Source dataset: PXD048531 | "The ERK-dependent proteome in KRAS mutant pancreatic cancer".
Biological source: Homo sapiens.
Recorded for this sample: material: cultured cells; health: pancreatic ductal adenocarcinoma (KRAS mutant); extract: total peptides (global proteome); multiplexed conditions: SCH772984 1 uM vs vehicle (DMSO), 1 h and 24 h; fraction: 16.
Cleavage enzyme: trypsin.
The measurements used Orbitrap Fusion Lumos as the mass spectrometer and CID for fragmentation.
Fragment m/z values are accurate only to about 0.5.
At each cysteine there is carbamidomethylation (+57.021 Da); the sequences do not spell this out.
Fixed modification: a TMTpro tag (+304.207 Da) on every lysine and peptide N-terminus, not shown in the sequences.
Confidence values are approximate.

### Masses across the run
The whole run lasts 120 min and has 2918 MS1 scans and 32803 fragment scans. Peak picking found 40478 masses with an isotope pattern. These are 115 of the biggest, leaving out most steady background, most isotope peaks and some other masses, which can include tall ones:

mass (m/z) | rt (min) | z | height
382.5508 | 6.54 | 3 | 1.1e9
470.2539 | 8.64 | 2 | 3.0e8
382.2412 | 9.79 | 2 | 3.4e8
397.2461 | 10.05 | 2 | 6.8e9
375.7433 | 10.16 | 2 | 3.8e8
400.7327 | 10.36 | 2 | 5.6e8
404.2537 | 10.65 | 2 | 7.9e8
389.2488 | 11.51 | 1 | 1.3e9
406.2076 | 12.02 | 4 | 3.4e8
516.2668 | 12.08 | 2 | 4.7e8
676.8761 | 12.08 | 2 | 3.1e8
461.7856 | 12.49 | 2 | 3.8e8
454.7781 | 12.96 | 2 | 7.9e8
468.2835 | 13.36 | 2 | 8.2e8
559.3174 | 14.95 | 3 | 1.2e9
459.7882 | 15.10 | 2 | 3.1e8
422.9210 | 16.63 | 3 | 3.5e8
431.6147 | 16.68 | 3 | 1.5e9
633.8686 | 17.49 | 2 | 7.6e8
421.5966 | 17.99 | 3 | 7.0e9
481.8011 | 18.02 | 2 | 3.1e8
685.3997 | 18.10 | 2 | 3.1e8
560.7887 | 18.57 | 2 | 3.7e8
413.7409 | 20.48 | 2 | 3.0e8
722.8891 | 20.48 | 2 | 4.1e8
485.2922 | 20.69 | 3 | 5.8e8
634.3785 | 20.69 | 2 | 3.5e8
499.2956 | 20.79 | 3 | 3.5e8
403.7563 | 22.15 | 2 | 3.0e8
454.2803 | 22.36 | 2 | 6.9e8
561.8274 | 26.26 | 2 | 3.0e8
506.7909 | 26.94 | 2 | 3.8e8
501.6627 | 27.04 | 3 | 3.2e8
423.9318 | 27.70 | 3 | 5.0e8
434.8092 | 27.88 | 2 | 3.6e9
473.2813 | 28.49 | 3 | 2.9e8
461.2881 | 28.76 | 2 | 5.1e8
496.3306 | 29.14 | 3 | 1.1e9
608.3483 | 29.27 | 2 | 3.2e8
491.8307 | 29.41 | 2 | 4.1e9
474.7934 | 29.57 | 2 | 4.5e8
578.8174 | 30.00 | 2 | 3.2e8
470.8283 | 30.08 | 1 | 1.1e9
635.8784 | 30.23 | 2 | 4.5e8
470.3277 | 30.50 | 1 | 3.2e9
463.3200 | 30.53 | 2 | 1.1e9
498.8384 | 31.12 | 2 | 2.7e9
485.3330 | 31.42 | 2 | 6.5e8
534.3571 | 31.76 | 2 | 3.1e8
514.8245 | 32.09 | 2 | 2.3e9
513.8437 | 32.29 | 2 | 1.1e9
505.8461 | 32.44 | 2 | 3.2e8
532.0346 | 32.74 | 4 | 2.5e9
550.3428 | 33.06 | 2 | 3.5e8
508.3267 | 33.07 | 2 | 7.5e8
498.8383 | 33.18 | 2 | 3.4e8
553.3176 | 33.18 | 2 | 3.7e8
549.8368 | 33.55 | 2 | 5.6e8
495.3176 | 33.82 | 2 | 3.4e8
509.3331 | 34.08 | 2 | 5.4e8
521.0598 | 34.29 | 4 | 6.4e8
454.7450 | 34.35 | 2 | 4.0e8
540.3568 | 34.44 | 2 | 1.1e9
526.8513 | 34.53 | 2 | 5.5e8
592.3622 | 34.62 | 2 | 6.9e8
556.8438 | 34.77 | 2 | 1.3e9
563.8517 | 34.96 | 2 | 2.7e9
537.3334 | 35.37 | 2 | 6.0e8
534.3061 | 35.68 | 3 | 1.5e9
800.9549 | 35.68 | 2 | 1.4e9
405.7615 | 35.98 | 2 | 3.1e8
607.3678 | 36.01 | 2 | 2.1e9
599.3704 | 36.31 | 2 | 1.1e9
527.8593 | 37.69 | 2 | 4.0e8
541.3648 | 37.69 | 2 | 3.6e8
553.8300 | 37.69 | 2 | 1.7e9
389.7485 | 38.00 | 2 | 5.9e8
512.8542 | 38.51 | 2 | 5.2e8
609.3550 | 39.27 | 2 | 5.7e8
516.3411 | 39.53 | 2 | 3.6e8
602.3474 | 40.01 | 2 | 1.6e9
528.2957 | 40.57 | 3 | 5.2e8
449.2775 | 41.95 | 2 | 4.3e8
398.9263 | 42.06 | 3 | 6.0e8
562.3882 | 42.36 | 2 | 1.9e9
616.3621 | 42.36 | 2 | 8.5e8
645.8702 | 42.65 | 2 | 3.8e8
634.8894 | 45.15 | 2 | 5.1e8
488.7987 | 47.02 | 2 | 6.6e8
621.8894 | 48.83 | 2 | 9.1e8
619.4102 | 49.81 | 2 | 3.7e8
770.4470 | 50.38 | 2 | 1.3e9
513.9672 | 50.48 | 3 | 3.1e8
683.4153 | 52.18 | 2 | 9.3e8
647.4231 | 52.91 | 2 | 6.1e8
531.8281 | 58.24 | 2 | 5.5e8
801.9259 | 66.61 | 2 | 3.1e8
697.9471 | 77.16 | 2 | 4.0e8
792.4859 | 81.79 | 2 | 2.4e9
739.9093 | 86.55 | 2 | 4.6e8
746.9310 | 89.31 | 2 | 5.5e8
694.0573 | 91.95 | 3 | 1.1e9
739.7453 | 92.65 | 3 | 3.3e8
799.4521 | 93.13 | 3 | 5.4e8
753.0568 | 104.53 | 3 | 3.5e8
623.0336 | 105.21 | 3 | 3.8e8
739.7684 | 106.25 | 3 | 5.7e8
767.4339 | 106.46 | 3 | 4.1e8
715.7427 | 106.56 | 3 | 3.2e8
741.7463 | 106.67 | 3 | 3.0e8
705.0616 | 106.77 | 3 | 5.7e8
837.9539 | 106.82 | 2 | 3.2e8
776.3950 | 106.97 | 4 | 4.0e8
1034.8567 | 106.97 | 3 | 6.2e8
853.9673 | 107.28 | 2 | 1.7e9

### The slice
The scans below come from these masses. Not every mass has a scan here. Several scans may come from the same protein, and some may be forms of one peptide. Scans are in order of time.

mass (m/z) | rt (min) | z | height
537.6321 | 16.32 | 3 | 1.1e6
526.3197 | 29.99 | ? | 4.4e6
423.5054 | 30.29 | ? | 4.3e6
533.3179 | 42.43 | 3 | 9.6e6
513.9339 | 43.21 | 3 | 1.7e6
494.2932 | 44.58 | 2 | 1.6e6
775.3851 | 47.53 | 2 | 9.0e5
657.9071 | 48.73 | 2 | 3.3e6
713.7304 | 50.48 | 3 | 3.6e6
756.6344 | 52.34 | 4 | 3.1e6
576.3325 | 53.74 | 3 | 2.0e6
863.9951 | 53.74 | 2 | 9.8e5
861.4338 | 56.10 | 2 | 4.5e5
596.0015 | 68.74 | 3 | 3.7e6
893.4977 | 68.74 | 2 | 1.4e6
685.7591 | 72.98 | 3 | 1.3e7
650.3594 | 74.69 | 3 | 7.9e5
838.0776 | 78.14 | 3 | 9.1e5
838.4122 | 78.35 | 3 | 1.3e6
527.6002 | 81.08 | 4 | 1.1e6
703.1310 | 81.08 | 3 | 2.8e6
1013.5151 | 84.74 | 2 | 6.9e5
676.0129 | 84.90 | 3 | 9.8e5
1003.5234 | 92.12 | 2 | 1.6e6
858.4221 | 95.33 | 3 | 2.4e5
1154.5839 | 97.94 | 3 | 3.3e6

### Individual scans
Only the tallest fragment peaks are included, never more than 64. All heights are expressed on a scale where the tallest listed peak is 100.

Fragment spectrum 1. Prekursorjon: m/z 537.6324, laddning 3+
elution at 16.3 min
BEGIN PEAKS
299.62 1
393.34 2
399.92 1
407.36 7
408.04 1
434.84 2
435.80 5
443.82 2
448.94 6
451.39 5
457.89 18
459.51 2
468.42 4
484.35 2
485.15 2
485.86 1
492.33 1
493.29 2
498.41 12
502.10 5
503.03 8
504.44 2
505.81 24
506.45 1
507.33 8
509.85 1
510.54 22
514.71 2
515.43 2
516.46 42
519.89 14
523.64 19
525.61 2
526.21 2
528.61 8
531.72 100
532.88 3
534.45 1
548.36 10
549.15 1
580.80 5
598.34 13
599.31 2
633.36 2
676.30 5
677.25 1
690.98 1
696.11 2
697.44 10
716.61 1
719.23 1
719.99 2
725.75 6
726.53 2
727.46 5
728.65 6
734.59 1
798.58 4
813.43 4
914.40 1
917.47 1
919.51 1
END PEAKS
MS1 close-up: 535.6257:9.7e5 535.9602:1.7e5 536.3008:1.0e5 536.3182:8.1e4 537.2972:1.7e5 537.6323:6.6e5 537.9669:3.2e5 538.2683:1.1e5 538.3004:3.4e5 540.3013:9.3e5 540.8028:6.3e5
Peak labels:
ion	m/z
y1	451.39
y2	598.34
y3	697.44
y4	798.58
y5++	468.42
b2	548.36
b3	676.30
b4	813.43
b4++	407.36
b5++	457.89
b6++	507.33
b7++	580.80
b5-H2O++	448.94
b6-H2O++	498.41
precursor-H2O+++	531.72
y2 isotope	599.31
b3 isotope	677.25
Top candidate: NEQHTVM[+15.9949]K (prob. 99%)
Source protein: Eukaryotic translation initiation factor 2D (EIF2D, P41214)

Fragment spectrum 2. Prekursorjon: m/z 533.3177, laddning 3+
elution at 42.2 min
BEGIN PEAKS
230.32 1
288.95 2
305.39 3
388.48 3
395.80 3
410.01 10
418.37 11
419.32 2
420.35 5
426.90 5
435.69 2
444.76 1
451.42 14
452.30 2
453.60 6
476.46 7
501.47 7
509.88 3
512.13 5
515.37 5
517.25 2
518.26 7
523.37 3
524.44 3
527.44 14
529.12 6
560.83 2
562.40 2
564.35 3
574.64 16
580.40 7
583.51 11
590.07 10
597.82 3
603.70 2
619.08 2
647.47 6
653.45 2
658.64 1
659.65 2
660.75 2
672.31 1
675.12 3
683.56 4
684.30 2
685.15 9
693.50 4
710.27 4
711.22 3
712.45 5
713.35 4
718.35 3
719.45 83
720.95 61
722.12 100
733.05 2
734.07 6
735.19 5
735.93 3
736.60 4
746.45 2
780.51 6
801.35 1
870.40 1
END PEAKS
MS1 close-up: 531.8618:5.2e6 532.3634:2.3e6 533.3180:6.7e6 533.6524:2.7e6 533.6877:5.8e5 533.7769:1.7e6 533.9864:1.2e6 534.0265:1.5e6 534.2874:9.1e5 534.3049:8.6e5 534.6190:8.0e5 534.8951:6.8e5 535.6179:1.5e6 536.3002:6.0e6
Peak labels:
ion	m/z
y1	451.42
y2	580.40
y3	693.50
y4	780.51
y7++	590.07
b1	420.35
b4++	410.01
b6++	509.88
b7++	574.64
precursor-H2O+++	527.44
y1 isotope	452.30
Top candidate: DRIESLEK (prob. 99%)
Source protein: Cell division cycle 5-like protein (CDC5L, Q99459)

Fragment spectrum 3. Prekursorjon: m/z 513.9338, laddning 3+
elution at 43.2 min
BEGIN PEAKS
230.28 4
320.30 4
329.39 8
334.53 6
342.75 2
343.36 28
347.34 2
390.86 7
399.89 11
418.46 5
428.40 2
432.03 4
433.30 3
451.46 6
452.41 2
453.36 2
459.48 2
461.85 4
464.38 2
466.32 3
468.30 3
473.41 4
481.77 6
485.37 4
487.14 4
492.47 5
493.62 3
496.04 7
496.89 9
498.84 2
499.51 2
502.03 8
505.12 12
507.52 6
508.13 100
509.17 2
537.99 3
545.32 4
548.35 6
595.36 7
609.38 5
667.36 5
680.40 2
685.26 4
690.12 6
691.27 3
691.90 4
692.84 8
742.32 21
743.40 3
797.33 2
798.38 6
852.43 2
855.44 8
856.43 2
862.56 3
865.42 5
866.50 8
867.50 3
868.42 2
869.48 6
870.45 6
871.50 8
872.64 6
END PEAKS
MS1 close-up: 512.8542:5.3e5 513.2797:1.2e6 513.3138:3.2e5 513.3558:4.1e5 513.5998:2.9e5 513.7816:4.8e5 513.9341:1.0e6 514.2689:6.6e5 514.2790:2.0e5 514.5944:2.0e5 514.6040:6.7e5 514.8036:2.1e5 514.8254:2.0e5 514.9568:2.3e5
Peak labels:
ion	m/z
y3	466.32
y4	595.36
y5	742.32
y6	855.44
y7++	496.89
b1	433.30
b2	548.35
b3	685.26
b3++	343.36
b4	798.38
b4++	399.89
b3-H2O	667.36
precursor-H2O+++	508.13
y5 isotope	743.40
y6 isotope	856.43
Top candidate: QN[+0.9840]HLFEQYR (prob. 90%); Q[+0.9840]NHLFEQYR (prob. 5%)
Source protein: Cysteine--tRNA ligase, cytoplasmic (CARS1, P49589)

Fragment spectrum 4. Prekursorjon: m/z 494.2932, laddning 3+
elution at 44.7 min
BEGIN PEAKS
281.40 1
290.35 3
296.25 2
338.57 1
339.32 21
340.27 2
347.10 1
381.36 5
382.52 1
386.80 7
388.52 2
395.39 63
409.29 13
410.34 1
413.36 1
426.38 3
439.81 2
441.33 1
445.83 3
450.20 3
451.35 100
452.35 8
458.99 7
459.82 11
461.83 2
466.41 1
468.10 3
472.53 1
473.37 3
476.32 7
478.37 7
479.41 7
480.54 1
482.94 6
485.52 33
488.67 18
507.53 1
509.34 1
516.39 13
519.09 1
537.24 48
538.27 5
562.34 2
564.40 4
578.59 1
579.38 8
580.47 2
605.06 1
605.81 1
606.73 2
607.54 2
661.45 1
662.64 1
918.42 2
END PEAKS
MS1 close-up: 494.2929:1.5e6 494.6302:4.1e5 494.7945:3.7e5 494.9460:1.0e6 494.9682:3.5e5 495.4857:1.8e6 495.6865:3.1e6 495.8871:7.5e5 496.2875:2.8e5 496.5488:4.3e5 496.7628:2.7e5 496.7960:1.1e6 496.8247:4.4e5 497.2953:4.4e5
Peak labels: nothing assigned
Top candidate: no confident match

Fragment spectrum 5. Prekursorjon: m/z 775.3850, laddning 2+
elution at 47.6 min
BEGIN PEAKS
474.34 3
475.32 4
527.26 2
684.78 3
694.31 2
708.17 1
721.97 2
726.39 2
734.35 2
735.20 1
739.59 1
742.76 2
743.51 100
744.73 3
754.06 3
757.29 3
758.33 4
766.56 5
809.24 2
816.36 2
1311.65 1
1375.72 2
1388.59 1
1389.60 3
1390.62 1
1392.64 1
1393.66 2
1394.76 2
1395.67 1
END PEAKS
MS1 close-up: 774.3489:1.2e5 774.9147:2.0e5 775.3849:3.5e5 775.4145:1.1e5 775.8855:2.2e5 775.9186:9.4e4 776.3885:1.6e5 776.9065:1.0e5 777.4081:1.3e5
Peak labels:
ion	m/z
y4	474.34
y6	734.35
b9	1375.72
precursor-H2O++	766.56
Top candidate: M[+15.9949]NSYPYLADR (prob. 90%)
Source protein: RNA-binding protein 7 (RBM7, Q9Y580)

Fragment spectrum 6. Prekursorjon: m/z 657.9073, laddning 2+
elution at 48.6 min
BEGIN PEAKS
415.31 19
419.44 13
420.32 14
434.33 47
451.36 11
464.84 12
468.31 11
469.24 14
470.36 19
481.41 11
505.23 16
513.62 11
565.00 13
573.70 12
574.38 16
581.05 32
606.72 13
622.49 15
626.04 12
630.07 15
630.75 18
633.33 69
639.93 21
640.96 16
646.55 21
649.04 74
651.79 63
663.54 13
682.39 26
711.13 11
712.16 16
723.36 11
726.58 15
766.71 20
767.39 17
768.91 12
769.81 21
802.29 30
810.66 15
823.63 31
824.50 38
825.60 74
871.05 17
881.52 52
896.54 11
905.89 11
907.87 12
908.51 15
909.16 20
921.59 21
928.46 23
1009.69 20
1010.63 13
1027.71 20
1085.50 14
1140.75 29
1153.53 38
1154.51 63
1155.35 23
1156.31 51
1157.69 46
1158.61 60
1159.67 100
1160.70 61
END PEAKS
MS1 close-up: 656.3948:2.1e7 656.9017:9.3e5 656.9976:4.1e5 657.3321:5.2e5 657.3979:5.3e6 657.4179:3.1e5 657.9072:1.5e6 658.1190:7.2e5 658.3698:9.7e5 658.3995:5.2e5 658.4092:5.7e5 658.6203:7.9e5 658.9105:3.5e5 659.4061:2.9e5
Peak labels:
ion	m/z
y6	682.39
y7	810.66
y8	881.52
b1	434.33
b2	505.23
b3	633.33
b6	928.46
b7	1027.71
b8	1140.75
y4-NH3	469.24
precursor-H2O++	649.04
Top candidate: EAQPVVVIR (prob. 99%)
Source protein: Cytoplasmic tRNA 2-thiolation protein 2 (CTU2, Q2VPK5)

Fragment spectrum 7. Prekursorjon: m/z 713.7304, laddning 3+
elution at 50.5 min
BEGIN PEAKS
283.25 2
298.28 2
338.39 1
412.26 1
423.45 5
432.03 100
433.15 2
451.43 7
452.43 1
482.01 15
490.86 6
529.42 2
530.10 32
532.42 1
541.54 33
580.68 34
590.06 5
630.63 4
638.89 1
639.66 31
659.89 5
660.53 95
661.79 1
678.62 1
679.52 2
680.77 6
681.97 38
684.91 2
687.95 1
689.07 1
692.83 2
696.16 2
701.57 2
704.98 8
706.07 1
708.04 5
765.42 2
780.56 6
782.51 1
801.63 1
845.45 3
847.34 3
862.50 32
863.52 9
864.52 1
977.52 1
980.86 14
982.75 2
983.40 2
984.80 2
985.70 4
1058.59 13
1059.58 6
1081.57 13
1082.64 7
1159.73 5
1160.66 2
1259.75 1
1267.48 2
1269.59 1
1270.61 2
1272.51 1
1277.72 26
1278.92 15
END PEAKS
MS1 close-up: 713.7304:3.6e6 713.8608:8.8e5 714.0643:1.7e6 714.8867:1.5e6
Peak labels:
ion	m/z
y1	451.43
y5	862.50
y5++	432.03
y7	1058.59
y7++	530.10
y8	1159.73
y8++	580.68
y10++	680.77
b7++	490.86
b8	1081.57
b8++	541.54
b9++	590.06
b10	1277.72
b10++	639.66
b7-H2O++	482.01
y1 isotope	452.43
y5 isotope	863.52
y7 isotope	1059.58
b8 isotope	1082.64
Top candidate: ADTTSTVTPVPGQEK (prob. 99%)
Source protein: Histone-lysine N-methyltransferase EHMT1 (EHMT1, Q9H9B1)

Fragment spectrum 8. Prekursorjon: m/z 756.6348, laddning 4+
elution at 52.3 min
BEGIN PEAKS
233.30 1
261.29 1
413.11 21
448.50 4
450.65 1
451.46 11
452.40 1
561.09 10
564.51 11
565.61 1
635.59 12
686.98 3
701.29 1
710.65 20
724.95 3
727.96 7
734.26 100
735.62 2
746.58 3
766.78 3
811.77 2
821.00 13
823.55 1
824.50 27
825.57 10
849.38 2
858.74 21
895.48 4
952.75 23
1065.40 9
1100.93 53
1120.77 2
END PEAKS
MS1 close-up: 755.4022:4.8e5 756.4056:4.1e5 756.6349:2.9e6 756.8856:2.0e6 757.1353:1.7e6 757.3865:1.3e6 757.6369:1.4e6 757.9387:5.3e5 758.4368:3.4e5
Peak labels:
ion	m/z
y1	451.46
y2	564.51
y4	824.50
y4++	413.11
y5++	448.50
y8	1120.77
y8++	561.09
b9++	746.58
b13++	952.75
b13+++	635.59
b15+++	686.98
b16++	1065.40
b17++	1100.93
b17+++	734.26
b19+++	821.00
b20+++	858.74
b16+++ or y3-NH3	710.65
y1 isotope	452.40
y2 isotope	565.61
y4 isotope	825.57
Top candidate: YCRPESQEHPEADPGAAPYLK (prob. 90%)
Source protein: a variant or close relative of Signal transducer and activator of transcription 3 (STAT3, P40763)

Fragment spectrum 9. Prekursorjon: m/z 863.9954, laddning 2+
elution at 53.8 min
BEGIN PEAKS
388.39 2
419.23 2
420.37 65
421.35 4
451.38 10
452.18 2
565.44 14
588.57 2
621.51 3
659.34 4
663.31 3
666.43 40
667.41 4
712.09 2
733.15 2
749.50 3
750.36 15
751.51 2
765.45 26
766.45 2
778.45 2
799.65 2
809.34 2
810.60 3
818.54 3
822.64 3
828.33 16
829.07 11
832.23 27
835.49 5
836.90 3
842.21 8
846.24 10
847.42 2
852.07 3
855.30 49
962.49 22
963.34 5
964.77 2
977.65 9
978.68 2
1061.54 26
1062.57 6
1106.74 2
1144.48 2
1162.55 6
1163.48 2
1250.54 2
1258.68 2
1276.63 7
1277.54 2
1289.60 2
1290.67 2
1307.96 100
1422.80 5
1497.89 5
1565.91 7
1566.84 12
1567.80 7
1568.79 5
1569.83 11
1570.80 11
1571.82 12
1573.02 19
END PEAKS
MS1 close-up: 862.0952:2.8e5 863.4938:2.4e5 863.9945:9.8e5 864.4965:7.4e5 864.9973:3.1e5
Peak labels:
ion	m/z
y1	451.38
y2	565.44
y3	666.43
y4	765.45
y6	977.65
y7	1106.74
y10	1307.96
b1	420.37
b4	621.51
b5	750.36
b7	962.49
b8	1061.54
b9	1162.55
b10	1276.63
y10-NH3	1290.67
b9-H2O	1144.48
b10-H2O	1258.68
a6	835.49
precursor-H2O++	855.30
b1 isotope	421.35
y1 isotope	452.18
y3 isotope	667.41
b5 isotope	751.51
y4 isotope	766.45
b7 isotope	963.34
y6 isotope	978.68
b8 isotope	1062.57
b9 isotope	1163.48
b10 isotope	1277.54
Top candidate: N[+0.9840]GGSEIVVTNK (prob. 99%)
Source protein: E3 ubiquitin-protein ligase NEDD4 (NEDD4, P46934)

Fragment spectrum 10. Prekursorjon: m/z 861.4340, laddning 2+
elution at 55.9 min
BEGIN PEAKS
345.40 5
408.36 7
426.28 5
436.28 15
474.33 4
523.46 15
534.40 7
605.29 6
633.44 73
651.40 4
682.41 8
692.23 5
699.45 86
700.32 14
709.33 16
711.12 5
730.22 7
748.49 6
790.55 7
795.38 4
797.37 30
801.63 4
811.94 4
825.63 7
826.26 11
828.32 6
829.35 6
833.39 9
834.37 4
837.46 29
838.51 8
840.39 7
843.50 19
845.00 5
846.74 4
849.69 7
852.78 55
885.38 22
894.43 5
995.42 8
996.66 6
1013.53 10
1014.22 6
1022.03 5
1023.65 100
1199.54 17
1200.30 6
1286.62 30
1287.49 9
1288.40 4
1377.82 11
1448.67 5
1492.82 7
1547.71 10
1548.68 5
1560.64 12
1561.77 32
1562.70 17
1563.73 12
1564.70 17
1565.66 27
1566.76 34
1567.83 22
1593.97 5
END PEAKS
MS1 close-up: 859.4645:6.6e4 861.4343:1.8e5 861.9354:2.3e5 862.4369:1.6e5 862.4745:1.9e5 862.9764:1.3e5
Peak labels:
ion	m/z
y3	345.40
y4	474.33
y6	699.45
y7	828.32
y8	885.38
y9	1013.53
y10	1199.54
y11	1286.62
b1	436.28
b2	523.46
b3	709.33
b4	837.46
b5	894.43
b6	1023.65
b9	1377.82
b10	1448.67
b11	1547.71
y6-NH3	682.41
a1	408.36
y9-H2O or a6	995.42
precursor-H2O++	852.78
y6 isotope	700.32
b4 isotope	838.51
y11 isotope	1287.49
b11 isotope	1548.68
Top candidate: MSWQGEPQEAVR (prob. 99%)
Source protein: Protein mono-ADP-ribosyltransferase PARP4 (PARP4, Q9UKK3)

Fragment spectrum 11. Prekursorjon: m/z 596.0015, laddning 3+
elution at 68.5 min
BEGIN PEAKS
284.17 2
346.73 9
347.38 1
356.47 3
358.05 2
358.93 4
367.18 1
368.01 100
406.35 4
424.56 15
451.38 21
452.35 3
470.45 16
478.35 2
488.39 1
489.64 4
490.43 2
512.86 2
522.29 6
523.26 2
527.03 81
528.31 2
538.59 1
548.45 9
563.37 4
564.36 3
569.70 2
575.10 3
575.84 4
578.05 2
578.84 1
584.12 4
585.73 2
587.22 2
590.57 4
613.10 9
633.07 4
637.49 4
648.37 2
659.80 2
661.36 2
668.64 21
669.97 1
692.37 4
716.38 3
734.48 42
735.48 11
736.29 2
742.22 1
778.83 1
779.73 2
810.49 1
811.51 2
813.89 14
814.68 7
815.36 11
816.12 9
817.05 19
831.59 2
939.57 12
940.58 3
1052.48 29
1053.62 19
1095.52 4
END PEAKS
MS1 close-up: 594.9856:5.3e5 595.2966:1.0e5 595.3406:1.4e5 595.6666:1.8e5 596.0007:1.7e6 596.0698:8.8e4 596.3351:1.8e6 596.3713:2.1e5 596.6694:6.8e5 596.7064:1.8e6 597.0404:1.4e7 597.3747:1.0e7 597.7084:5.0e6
Peak labels:
ion	m/z
y1	451.38
y2	522.29
y3	637.49
y4	734.48
y4++	368.01
y5++	424.56
b3	648.37
b5	939.57
b5++	470.45
b6	1052.48
b6++	527.03
b8++	633.07
b9++	668.64
y4-H2O	716.38
y1 isotope	452.35
y2 isotope	523.26
y4 isotope	735.48
b5 isotope	940.58
b6 isotope	1053.62
Top candidate: VEDYQLPDAK (prob. 99%)
Source protein: Protein mono-ADP-ribosyltransferase PARP4 (PARP4, Q9UKK3)

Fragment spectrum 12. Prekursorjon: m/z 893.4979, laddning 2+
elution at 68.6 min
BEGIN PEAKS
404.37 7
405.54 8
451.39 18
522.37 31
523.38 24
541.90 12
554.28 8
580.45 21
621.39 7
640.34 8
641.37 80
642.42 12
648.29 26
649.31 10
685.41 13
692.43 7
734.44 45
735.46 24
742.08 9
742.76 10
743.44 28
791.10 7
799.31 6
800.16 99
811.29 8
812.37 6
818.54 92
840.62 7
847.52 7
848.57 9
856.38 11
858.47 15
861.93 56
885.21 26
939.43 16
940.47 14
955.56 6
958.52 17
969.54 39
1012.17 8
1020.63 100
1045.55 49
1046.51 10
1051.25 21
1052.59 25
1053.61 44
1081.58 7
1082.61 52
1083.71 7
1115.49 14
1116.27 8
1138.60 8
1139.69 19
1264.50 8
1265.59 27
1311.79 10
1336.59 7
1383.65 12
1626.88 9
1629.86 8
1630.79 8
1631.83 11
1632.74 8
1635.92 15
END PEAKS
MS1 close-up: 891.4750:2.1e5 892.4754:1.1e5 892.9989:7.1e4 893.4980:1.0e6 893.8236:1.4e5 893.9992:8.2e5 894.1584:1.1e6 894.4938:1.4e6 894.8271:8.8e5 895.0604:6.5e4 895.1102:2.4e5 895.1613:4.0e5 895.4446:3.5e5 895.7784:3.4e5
Same neutral mass as scan 11, in a different charge state and at about the same time. Shared peaks include that scan's b3, b5, b6, y1, y2 and y4.
Peak labels:
ion	m/z
y1	451.39
y2	522.37
y4	734.44
y5	847.52
y7	1138.60
b1	404.37
b3	648.29
b4	811.29
b5	939.43
b6	1052.59
b8	1264.50
y6-NH3	958.52
b3 isotope	649.31
y4 isotope	735.46
Top candidate: VEDYQLPDAK (prob. 90%)
Source protein: Protein mono-ADP-ribosyltransferase PARP4 (PARP4, Q9UKK3)

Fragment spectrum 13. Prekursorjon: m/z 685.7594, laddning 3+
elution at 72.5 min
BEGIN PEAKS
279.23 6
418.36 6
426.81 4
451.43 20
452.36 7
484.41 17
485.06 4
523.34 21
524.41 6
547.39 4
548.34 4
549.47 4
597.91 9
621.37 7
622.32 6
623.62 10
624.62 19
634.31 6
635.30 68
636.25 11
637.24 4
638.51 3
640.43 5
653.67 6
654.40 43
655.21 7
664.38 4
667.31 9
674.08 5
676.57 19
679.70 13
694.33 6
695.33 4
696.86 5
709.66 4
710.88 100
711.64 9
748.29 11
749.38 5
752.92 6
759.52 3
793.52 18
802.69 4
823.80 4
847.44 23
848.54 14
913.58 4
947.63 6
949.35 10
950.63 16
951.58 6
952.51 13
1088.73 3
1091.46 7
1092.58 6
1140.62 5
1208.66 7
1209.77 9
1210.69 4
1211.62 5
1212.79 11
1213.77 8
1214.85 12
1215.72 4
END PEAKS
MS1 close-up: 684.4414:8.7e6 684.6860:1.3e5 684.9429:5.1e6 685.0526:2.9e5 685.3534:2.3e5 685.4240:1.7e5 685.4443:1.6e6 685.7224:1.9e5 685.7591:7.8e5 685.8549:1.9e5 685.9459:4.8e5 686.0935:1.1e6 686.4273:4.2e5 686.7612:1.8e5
Peak labels:
ion	m/z
y1	451.43
y3	635.30
y4	748.29
y7	1088.73
b2++	426.81
b3++	484.41
b5++	597.91
b6++	654.40
b7++	710.88
b8++	759.52
b3-H2O	949.35
precursor-H2O+++	679.70
y1 isotope	452.36
y3 isotope	636.25
y4 isotope	749.38
Top candidate: KDDINLLPSK (prob. 99%)
Source protein: Targeting protein for Xklp2 (TPX2, Q9ULW0)

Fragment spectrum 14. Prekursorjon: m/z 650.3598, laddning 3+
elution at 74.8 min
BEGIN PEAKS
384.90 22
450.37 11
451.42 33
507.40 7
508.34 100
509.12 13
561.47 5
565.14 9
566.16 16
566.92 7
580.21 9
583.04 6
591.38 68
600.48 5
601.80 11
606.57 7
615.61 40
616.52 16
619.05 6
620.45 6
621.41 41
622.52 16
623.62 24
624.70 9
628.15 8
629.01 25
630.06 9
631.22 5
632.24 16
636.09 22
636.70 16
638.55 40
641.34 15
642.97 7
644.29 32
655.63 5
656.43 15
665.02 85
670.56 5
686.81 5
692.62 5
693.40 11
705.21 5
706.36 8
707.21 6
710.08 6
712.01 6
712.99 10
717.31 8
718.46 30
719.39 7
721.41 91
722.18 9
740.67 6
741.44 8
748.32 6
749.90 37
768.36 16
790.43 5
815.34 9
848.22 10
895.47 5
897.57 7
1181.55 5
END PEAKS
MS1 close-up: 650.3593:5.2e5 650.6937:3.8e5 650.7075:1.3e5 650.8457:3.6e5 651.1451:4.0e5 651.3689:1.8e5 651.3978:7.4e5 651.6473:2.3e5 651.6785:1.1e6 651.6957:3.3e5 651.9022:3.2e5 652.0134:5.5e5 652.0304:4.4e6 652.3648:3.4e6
Peak labels:
ion	m/z
y1	451.42
y2	508.34
y3	621.41
y4	768.36
y4++	384.90
y9++	629.01
b3	693.40
b5	895.47
b8	1181.55
b8++	591.38
b9++	665.02
b10++	721.41
b11++	749.90
precursor-H2O+++	644.29
y3 isotope	622.52
Top candidate: LFQSDTNAM[+15.9949]LGK (prob. 99%)
Source protein: YEATS domain-containing protein 4 (YEATS4, O95619)

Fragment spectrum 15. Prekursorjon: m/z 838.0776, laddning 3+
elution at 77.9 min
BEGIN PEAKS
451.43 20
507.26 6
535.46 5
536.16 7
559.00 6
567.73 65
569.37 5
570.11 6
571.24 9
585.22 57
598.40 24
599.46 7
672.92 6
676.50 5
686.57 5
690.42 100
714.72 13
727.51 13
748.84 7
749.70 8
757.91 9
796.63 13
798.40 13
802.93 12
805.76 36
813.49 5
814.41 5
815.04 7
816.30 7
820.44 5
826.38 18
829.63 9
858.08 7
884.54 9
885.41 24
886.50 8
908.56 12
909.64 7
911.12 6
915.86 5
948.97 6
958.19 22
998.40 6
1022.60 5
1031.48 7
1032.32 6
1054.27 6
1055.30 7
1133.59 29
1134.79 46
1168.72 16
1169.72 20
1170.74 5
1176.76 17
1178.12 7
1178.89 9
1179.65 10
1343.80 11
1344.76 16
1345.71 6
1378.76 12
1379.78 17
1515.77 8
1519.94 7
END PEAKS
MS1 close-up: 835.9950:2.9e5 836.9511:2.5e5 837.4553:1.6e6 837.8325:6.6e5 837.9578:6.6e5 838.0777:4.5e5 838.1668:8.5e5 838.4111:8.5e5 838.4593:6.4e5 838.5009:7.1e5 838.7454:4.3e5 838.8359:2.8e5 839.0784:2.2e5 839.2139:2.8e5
Peak labels:
ion	m/z
y1	451.43
y2	598.40
y3	727.51
y4	798.40
y5	885.41
y10++	686.57
y16++	1055.30
b2	535.46
b4	796.63
b10++	714.72
b11++	757.91
b13++	858.08
b15++	958.19
b16++	1031.48
b5-NH3	908.56
b11-H2O++	748.84
b12-H2O++	805.76
b14-H2O++	884.54
b15-H2O++	948.97
b16-H2O++	1022.60
a2	507.26
y2 isotope	599.46
y5 isotope	886.50
b5-NH3 isotope	909.64
Top candidate: VMNM[+15.9949]EESNN[+0.9840]GSLSAEFK (prob. 50%); VM[+15.9949]NMEESNN[+0.9840]GSLSAEFK (prob. 25%); VMNM[+15.9949]EESN[+0.9840]NGSLSAEFK (prob. 10%)
Source protein: Signal transducer and activator of transcription 3 (STAT3, P40763)

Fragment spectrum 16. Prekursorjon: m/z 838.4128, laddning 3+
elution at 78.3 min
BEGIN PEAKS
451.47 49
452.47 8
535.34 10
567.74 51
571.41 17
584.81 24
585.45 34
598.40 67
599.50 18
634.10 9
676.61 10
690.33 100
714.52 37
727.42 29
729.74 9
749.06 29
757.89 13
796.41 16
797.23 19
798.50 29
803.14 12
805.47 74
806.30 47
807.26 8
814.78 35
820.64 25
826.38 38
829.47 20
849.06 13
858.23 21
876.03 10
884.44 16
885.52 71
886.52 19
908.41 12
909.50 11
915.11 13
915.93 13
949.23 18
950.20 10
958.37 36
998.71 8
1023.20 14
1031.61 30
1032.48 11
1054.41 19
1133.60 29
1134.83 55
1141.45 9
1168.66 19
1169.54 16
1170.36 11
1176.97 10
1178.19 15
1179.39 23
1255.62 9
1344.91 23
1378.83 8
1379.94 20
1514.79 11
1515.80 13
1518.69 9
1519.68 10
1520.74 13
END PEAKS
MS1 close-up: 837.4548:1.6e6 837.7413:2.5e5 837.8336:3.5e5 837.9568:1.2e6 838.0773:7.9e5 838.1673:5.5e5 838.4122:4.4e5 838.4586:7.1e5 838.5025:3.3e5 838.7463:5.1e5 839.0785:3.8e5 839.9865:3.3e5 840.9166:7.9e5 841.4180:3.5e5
Peak labels:
ion	m/z
y1	451.47
y2	598.40
y3	727.42
y4	798.50
y5	885.52
y6	998.71
y11++	729.74
b2	535.34
b4	796.41
b6	1054.41
b7	1141.45
b8	1255.62
b10++	714.52
b11	1514.79
b11++	757.89
b12++	814.78
b15++	958.37
b16++	1031.61
b5-NH3	908.41
b11-H2O++	749.06
b12-H2O++	805.47
b13-H2O++	849.06
b14-H2O++	884.44
y1 isotope	452.47
y2 isotope	599.50
y5 isotope	886.52
b11 isotope	1515.80
Top candidate: VMNM[+15.9949]EESNN[+0.9840]GSLSAEFK via the M+1 peak (prob. 85%); VMNM[+15.9949]EESN[+0.9840]NGSLSAEFK via the M+1 peak (prob. 5%)
Source protein: Signal transducer and activator of transcription 3 (STAT3, P40763)

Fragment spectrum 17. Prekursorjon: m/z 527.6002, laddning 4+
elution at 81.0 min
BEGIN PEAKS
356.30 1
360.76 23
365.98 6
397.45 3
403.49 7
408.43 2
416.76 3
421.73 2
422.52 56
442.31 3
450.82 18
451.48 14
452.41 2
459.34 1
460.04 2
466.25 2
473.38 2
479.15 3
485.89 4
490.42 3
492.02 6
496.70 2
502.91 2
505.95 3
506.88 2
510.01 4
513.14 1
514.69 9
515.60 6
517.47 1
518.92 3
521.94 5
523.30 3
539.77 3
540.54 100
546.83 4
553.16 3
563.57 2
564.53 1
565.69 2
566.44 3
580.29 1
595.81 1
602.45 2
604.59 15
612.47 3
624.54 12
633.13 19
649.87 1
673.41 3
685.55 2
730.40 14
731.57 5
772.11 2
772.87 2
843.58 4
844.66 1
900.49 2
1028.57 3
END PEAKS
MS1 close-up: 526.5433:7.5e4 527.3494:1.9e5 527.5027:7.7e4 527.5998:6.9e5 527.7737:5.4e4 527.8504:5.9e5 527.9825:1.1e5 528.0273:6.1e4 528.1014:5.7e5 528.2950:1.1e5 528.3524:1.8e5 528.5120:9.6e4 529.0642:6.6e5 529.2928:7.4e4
Peak labels:
ion	m/z
y1	451.48
y6++	633.13
b4	673.41
b5	730.40
b6	843.58
b7++	450.82
b8	1028.57
b8++	514.69
b9++	563.57
b6++ or y6+++	422.52
y10+++ or y4++	540.54
y1 isotope	452.41
b5 isotope	731.57
b6 isotope	844.66
Top candidate: LALAGIGQPVKK (prob. 99%)
Source protein: Targeting protein for Xklp2 (TPX2, Q9ULW0)

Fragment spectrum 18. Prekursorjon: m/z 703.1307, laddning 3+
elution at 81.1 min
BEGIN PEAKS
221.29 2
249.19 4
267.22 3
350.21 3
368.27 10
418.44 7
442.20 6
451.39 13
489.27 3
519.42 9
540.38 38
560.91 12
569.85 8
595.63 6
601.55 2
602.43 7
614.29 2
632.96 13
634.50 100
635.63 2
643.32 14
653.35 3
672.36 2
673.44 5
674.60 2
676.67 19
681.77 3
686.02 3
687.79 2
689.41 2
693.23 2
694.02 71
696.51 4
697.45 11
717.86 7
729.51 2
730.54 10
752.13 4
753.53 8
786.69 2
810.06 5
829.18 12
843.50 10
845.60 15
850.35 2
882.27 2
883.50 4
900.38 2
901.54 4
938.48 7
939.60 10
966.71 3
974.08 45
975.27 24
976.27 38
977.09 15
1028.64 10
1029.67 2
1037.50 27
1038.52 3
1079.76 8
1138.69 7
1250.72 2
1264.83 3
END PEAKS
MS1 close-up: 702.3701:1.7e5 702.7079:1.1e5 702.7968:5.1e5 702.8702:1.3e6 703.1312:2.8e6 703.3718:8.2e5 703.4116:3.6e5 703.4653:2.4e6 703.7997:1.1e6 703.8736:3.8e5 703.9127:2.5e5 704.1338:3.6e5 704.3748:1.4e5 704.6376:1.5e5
Same neutral mass as scan 17, in a different charge state and at about the same time. Recurring here: that scan's b4, b5, b6, b8, y1 and y6++.
Peak labels:
ion	m/z
y1	451.39
y4	1079.76
y6	1264.83
y6++	632.96
y7++	689.41
y9++	753.53
y10++	810.06
y11++	845.60
b1	418.44
b2	489.27
b3	602.43
b4	673.44
b5	730.54
b6	843.50
b8	1028.64
b11++	829.18
y10+++ or y4++	540.38
precursor-H2O+++	697.45
b4 isotope	674.60
b8 isotope	1029.67
Top candidate: LALAGIGQPVKK (prob. 99%)
Source protein: Targeting protein for Xklp2 (TPX2, Q9ULW0)

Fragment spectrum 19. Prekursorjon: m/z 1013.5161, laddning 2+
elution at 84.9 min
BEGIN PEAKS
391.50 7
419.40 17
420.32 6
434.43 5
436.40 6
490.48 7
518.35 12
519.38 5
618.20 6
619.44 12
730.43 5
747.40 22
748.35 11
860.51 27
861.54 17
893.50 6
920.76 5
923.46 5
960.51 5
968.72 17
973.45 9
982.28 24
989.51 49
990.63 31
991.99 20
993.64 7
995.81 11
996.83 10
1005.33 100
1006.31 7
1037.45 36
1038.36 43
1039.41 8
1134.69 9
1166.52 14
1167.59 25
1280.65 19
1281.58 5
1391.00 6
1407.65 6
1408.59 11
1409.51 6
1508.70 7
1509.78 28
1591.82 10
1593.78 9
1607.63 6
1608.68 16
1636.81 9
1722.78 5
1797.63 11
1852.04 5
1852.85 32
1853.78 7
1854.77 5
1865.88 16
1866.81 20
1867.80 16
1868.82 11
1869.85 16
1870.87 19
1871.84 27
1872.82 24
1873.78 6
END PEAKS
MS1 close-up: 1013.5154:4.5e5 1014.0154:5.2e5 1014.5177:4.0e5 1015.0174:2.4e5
Peak labels:
ion	m/z
y8	1037.45
y9	1166.52
y11	1407.65
y12	1508.70
y13	1607.63
b1	419.40
b2	518.35
b3	619.44
b4	747.40
b5	860.51
b6	989.51
b13	1852.04
y7-NH3	923.46
b4-NH3	730.43
precursor-NH3++	1005.33
b1 isotope	420.32
b4 isotope	748.35
b5 isotope	861.54
b6 isotope	990.63
Top candidate: NVTQIEPFCLETDR (prob. 99%)
Source protein: Targeting protein for Xklp2 (TPX2, Q9ULW0)

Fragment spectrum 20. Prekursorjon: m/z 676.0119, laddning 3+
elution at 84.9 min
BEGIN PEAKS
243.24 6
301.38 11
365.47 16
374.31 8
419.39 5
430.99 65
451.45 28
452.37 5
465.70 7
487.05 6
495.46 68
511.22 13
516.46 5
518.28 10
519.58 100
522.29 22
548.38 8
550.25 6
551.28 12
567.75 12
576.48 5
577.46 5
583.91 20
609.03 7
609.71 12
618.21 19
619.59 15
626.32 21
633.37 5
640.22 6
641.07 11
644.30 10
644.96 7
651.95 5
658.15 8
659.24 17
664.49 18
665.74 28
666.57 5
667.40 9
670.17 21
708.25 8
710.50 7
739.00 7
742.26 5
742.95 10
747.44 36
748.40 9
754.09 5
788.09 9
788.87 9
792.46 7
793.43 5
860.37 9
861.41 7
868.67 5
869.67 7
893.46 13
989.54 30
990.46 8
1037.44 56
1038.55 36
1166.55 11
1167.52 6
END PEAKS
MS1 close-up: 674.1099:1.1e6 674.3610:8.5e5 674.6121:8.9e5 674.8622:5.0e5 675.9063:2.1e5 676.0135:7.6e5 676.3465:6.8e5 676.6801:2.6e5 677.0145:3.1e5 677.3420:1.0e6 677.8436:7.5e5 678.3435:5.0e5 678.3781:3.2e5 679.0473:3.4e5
Same neutral mass as scan 19, in a different charge state and at about the same time. Shared peaks include scan 19's b1, b2, b4, b6, y8 and y9.
Peak labels:
ion	m/z
y5	633.37
y8	1037.44
y8++	519.58
y9	1166.55
y9++	583.91
y10++	640.22
b1	419.39
b2	518.28
b4	747.44
b5++	430.99
b6	989.54
b6++	495.46
b10++	754.09
precursor-H2O+++	670.17
b4 isotope	748.40
b6 isotope	990.46
y8 isotope	1038.55
y9 isotope	1167.52
Top candidate: NVTQIEPFCLETDR (prob. 99%)
Source protein: Targeting protein for Xklp2 (TPX2, Q9ULW0)

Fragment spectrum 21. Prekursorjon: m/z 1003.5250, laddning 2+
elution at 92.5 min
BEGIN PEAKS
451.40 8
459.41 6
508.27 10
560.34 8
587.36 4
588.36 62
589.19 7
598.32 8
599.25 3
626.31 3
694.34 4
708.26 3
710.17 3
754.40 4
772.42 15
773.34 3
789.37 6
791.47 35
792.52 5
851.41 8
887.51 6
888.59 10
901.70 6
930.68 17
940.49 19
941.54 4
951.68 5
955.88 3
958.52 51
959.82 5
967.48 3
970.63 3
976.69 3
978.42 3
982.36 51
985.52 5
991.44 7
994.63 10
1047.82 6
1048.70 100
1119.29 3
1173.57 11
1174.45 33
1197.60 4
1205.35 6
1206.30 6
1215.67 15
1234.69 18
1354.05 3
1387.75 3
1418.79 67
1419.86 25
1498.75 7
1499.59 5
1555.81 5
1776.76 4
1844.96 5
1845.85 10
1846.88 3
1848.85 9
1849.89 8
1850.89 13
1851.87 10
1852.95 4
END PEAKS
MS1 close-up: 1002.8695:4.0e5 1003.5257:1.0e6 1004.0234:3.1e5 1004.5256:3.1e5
Peak labels:
ion	m/z
y1	451.40
y2	508.27
y3	694.34
y4	791.47
y5	951.68
y6	1048.70
y7	1234.69
y9	1418.79
b2	459.41
b3	588.36
b5	772.42
b6	958.52
b8	1215.67
b10	1498.75
b11	1555.81
b5-H2O	754.40
b6-H2O	940.49
b8-H2O	1197.60
a3	560.34
precursor-H2O++	994.63
b3 isotope	589.19
b5 isotope	773.34
y4 isotope	792.52
y9 isotope	1419.86
b10 isotope	1499.59
Top candidate: PGEPSWPCPWGK (prob. 99%)
Source protein: Cysteine--tRNA ligase, cytoplasmic (CARS1, P49589)

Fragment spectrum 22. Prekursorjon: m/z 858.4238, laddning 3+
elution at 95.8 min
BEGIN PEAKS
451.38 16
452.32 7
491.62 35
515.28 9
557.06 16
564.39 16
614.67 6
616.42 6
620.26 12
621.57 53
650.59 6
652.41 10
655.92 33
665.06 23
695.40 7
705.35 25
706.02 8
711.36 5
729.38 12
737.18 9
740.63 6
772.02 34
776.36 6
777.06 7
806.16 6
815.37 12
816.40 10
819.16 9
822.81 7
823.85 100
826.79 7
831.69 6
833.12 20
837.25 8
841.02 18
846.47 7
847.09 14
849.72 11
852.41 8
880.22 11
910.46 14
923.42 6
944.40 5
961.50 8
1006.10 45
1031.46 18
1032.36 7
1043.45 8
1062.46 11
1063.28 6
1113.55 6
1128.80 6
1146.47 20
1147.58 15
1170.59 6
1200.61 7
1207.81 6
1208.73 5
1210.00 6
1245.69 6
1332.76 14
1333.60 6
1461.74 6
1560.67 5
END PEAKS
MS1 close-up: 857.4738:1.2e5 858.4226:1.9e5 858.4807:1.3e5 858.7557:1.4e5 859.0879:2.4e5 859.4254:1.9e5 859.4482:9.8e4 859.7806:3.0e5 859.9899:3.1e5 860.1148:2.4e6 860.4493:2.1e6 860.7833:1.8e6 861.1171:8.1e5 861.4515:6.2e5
Peak labels:
ion	m/z
y5	652.41
y6	815.37
y7	944.40
y8	1031.46
y9	1146.47
y10	1245.69
y12	1461.74
b2	515.28
b3	616.42
b4	729.38
b6++	491.62
b7++	557.06
b8++	621.57
b9++	665.06
b11++	772.02
b13++	880.22
b14++	961.50
b15++	1043.45
b4-H2O	711.36
b9-H2O++	655.92
b10-H2O++	705.35
precursor-H2O+++	852.41
y8 isotope	1032.36
y9 isotope	1147.58
Top candidate: PITLHDMESVDSEYYNSLR (prob. 99%)
Source protein: E3 ubiquitin-protein ligase NEDD4 (NEDD4, P46934)

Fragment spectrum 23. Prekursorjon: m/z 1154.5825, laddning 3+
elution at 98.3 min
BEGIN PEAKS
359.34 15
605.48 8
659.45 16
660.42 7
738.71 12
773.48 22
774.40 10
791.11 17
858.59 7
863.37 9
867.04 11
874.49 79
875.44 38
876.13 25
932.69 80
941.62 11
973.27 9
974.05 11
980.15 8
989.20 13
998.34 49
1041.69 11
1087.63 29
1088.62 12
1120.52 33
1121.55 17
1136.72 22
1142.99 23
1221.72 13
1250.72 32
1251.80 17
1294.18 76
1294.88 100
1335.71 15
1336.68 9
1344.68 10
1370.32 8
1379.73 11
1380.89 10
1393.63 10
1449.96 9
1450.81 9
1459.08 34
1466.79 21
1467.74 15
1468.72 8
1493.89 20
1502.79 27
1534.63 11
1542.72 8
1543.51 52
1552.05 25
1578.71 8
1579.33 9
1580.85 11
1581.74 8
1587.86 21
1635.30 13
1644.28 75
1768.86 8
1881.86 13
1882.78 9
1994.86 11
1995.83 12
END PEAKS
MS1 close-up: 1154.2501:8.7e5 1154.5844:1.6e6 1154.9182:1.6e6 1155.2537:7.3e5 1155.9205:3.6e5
Peak labels:
ion	m/z
y3	359.34
y6	659.45
y7	773.48
y8	874.49
y10	1087.63
y11	1250.72
y12	1379.73
y13	1466.79
b3	605.48
b5	863.37
b9	1221.72
b10	1335.71
b12	1493.89
b13	1580.85
b15	1768.86
b16	1881.86
b17++	998.34
b18++	1041.69
b22++	1294.18
b23++	1344.68
b25++	1459.08
b27++	1552.05
b29++	1644.28
b15-H2O++	876.13
b16-H2O++	932.69
b17-H2O++	989.20
b25-H2O++	1449.96
b27-H2O++	1542.72
y21++ or b8	1120.52
y6 isotope	660.42
y7 isotope	774.40
y8 isotope	875.44
y10 isotope	1088.62
y11 isotope	1251.80
b10 isotope	1336.68
y12 isotope	1380.89
y13 isotope	1467.74
b13 isotope	1581.74
b16 isotope	1882.78
Top candidate: QTAEESGITNSASSTLLSEYNVTNNSVALR via the M+1 peak (prob. 65%); QTAEESGITNSASSTLLSEYNVTN[+0.9840]NSVALR (prob. 10%); QTAEESGITNSASSTLLSEYNVTNN[+0.9840]SVALR (prob. 5%)
Source protein: Cell division cycle 5-like protein (CDC5L, Q99459)

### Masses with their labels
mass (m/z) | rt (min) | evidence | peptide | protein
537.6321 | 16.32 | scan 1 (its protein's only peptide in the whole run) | NEQHTVM[+15.9949]K | EIF2D (rests on one peptide)
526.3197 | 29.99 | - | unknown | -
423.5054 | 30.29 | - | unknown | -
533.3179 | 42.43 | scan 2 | DRIESLEK | CDC5L
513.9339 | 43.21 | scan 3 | QN[+0.9840]HLFEQYR (site uncertain) | CARS1
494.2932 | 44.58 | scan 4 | unknown | -
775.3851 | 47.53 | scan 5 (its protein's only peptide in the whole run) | M[+15.9949]NSYPYLADR | RBM7 (rests on one peptide)
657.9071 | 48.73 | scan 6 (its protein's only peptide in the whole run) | EAQPVVVIR | CTU2 (rests on one peptide)
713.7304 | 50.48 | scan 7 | ADTTSTVTPVPGQEK | EHMT1
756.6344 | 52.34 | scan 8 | YCRPESQEHPEADPGAAPYLK | a variant or close relative of STAT3
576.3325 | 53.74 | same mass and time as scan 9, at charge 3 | N[+0.9840]GGSEIVVTNK | NEDD4
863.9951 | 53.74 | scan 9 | N[+0.9840]GGSEIVVTNK | NEDD4
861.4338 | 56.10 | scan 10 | MSWQGEPQEAVR | PARP4
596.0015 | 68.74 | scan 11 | VEDYQLPDAK | PARP4
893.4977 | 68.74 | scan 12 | VEDYQLPDAK | PARP4
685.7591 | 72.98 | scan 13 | KDDINLLPSK | TPX2
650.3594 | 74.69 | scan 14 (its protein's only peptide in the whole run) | LFQSDTNAM[+15.9949]LGK | YEATS4 (rests on one peptide)
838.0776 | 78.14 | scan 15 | VMNM[+15.9949]EESNN[+0.9840]GSLSAEFK (site uncertain) | STAT3
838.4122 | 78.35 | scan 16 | VMNM[+15.9949]EESNN[+0.9840]GSLSAEFK via the M+1 peak | STAT3
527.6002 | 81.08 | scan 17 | LALAGIGQPVKK | TPX2
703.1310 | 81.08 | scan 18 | LALAGIGQPVKK | TPX2
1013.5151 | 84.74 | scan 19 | NVTQIEPFCLETDR | TPX2
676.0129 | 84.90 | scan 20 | NVTQIEPFCLETDR | TPX2
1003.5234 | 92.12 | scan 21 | PGEPSWPCPWGK | CARS1
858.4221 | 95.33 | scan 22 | PITLHDMESVDSEYYNSLR | NEDD4
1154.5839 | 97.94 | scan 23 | QTAEESGITNSASSTLLSEYNVTNNSVALR via the M+1 peak (modification uncertain) | CDC5L

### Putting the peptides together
- Scans 2 and 23: 2 peptides of Cell division cycle 5-like protein (CDC5L, Q99459). These scans cover residues 322-351 and 687-694 of its 802 residues.
- Scans 3 and 21: 2 peptides of Cysteine--tRNA ligase, cytoplasmic (CARS1, P49589). These scans cover residues 108-116 and 328-339 of its 748 residues.
- Scans 8, 15 and 16: 2 peptides of Signal transducer and activator of transcription 3 (STAT3, P40763) or of its close relatives.
- Scans 9 and 22: 2 peptides of E3 ubiquitin-protein ligase NEDD4 (NEDD4, P46934). These scans cover residues 1087-1105 and 1136-1146 of its 1319 residues.
- Scans 10, 11 and 12: 2 peptides of Protein mono-ADP-ribosyltransferase PARP4 (PARP4, Q9UKK3). These scans cover residues 595-604 and 1209-1220 of its 1724 residues.
- Scans 13, 17, 18, 19 and 20: 3 peptides of Targeting protein for Xklp2 (TPX2, Q9ULW0). These scans cover residues 238-249, 348-357 and 586-599 of its 747 residues.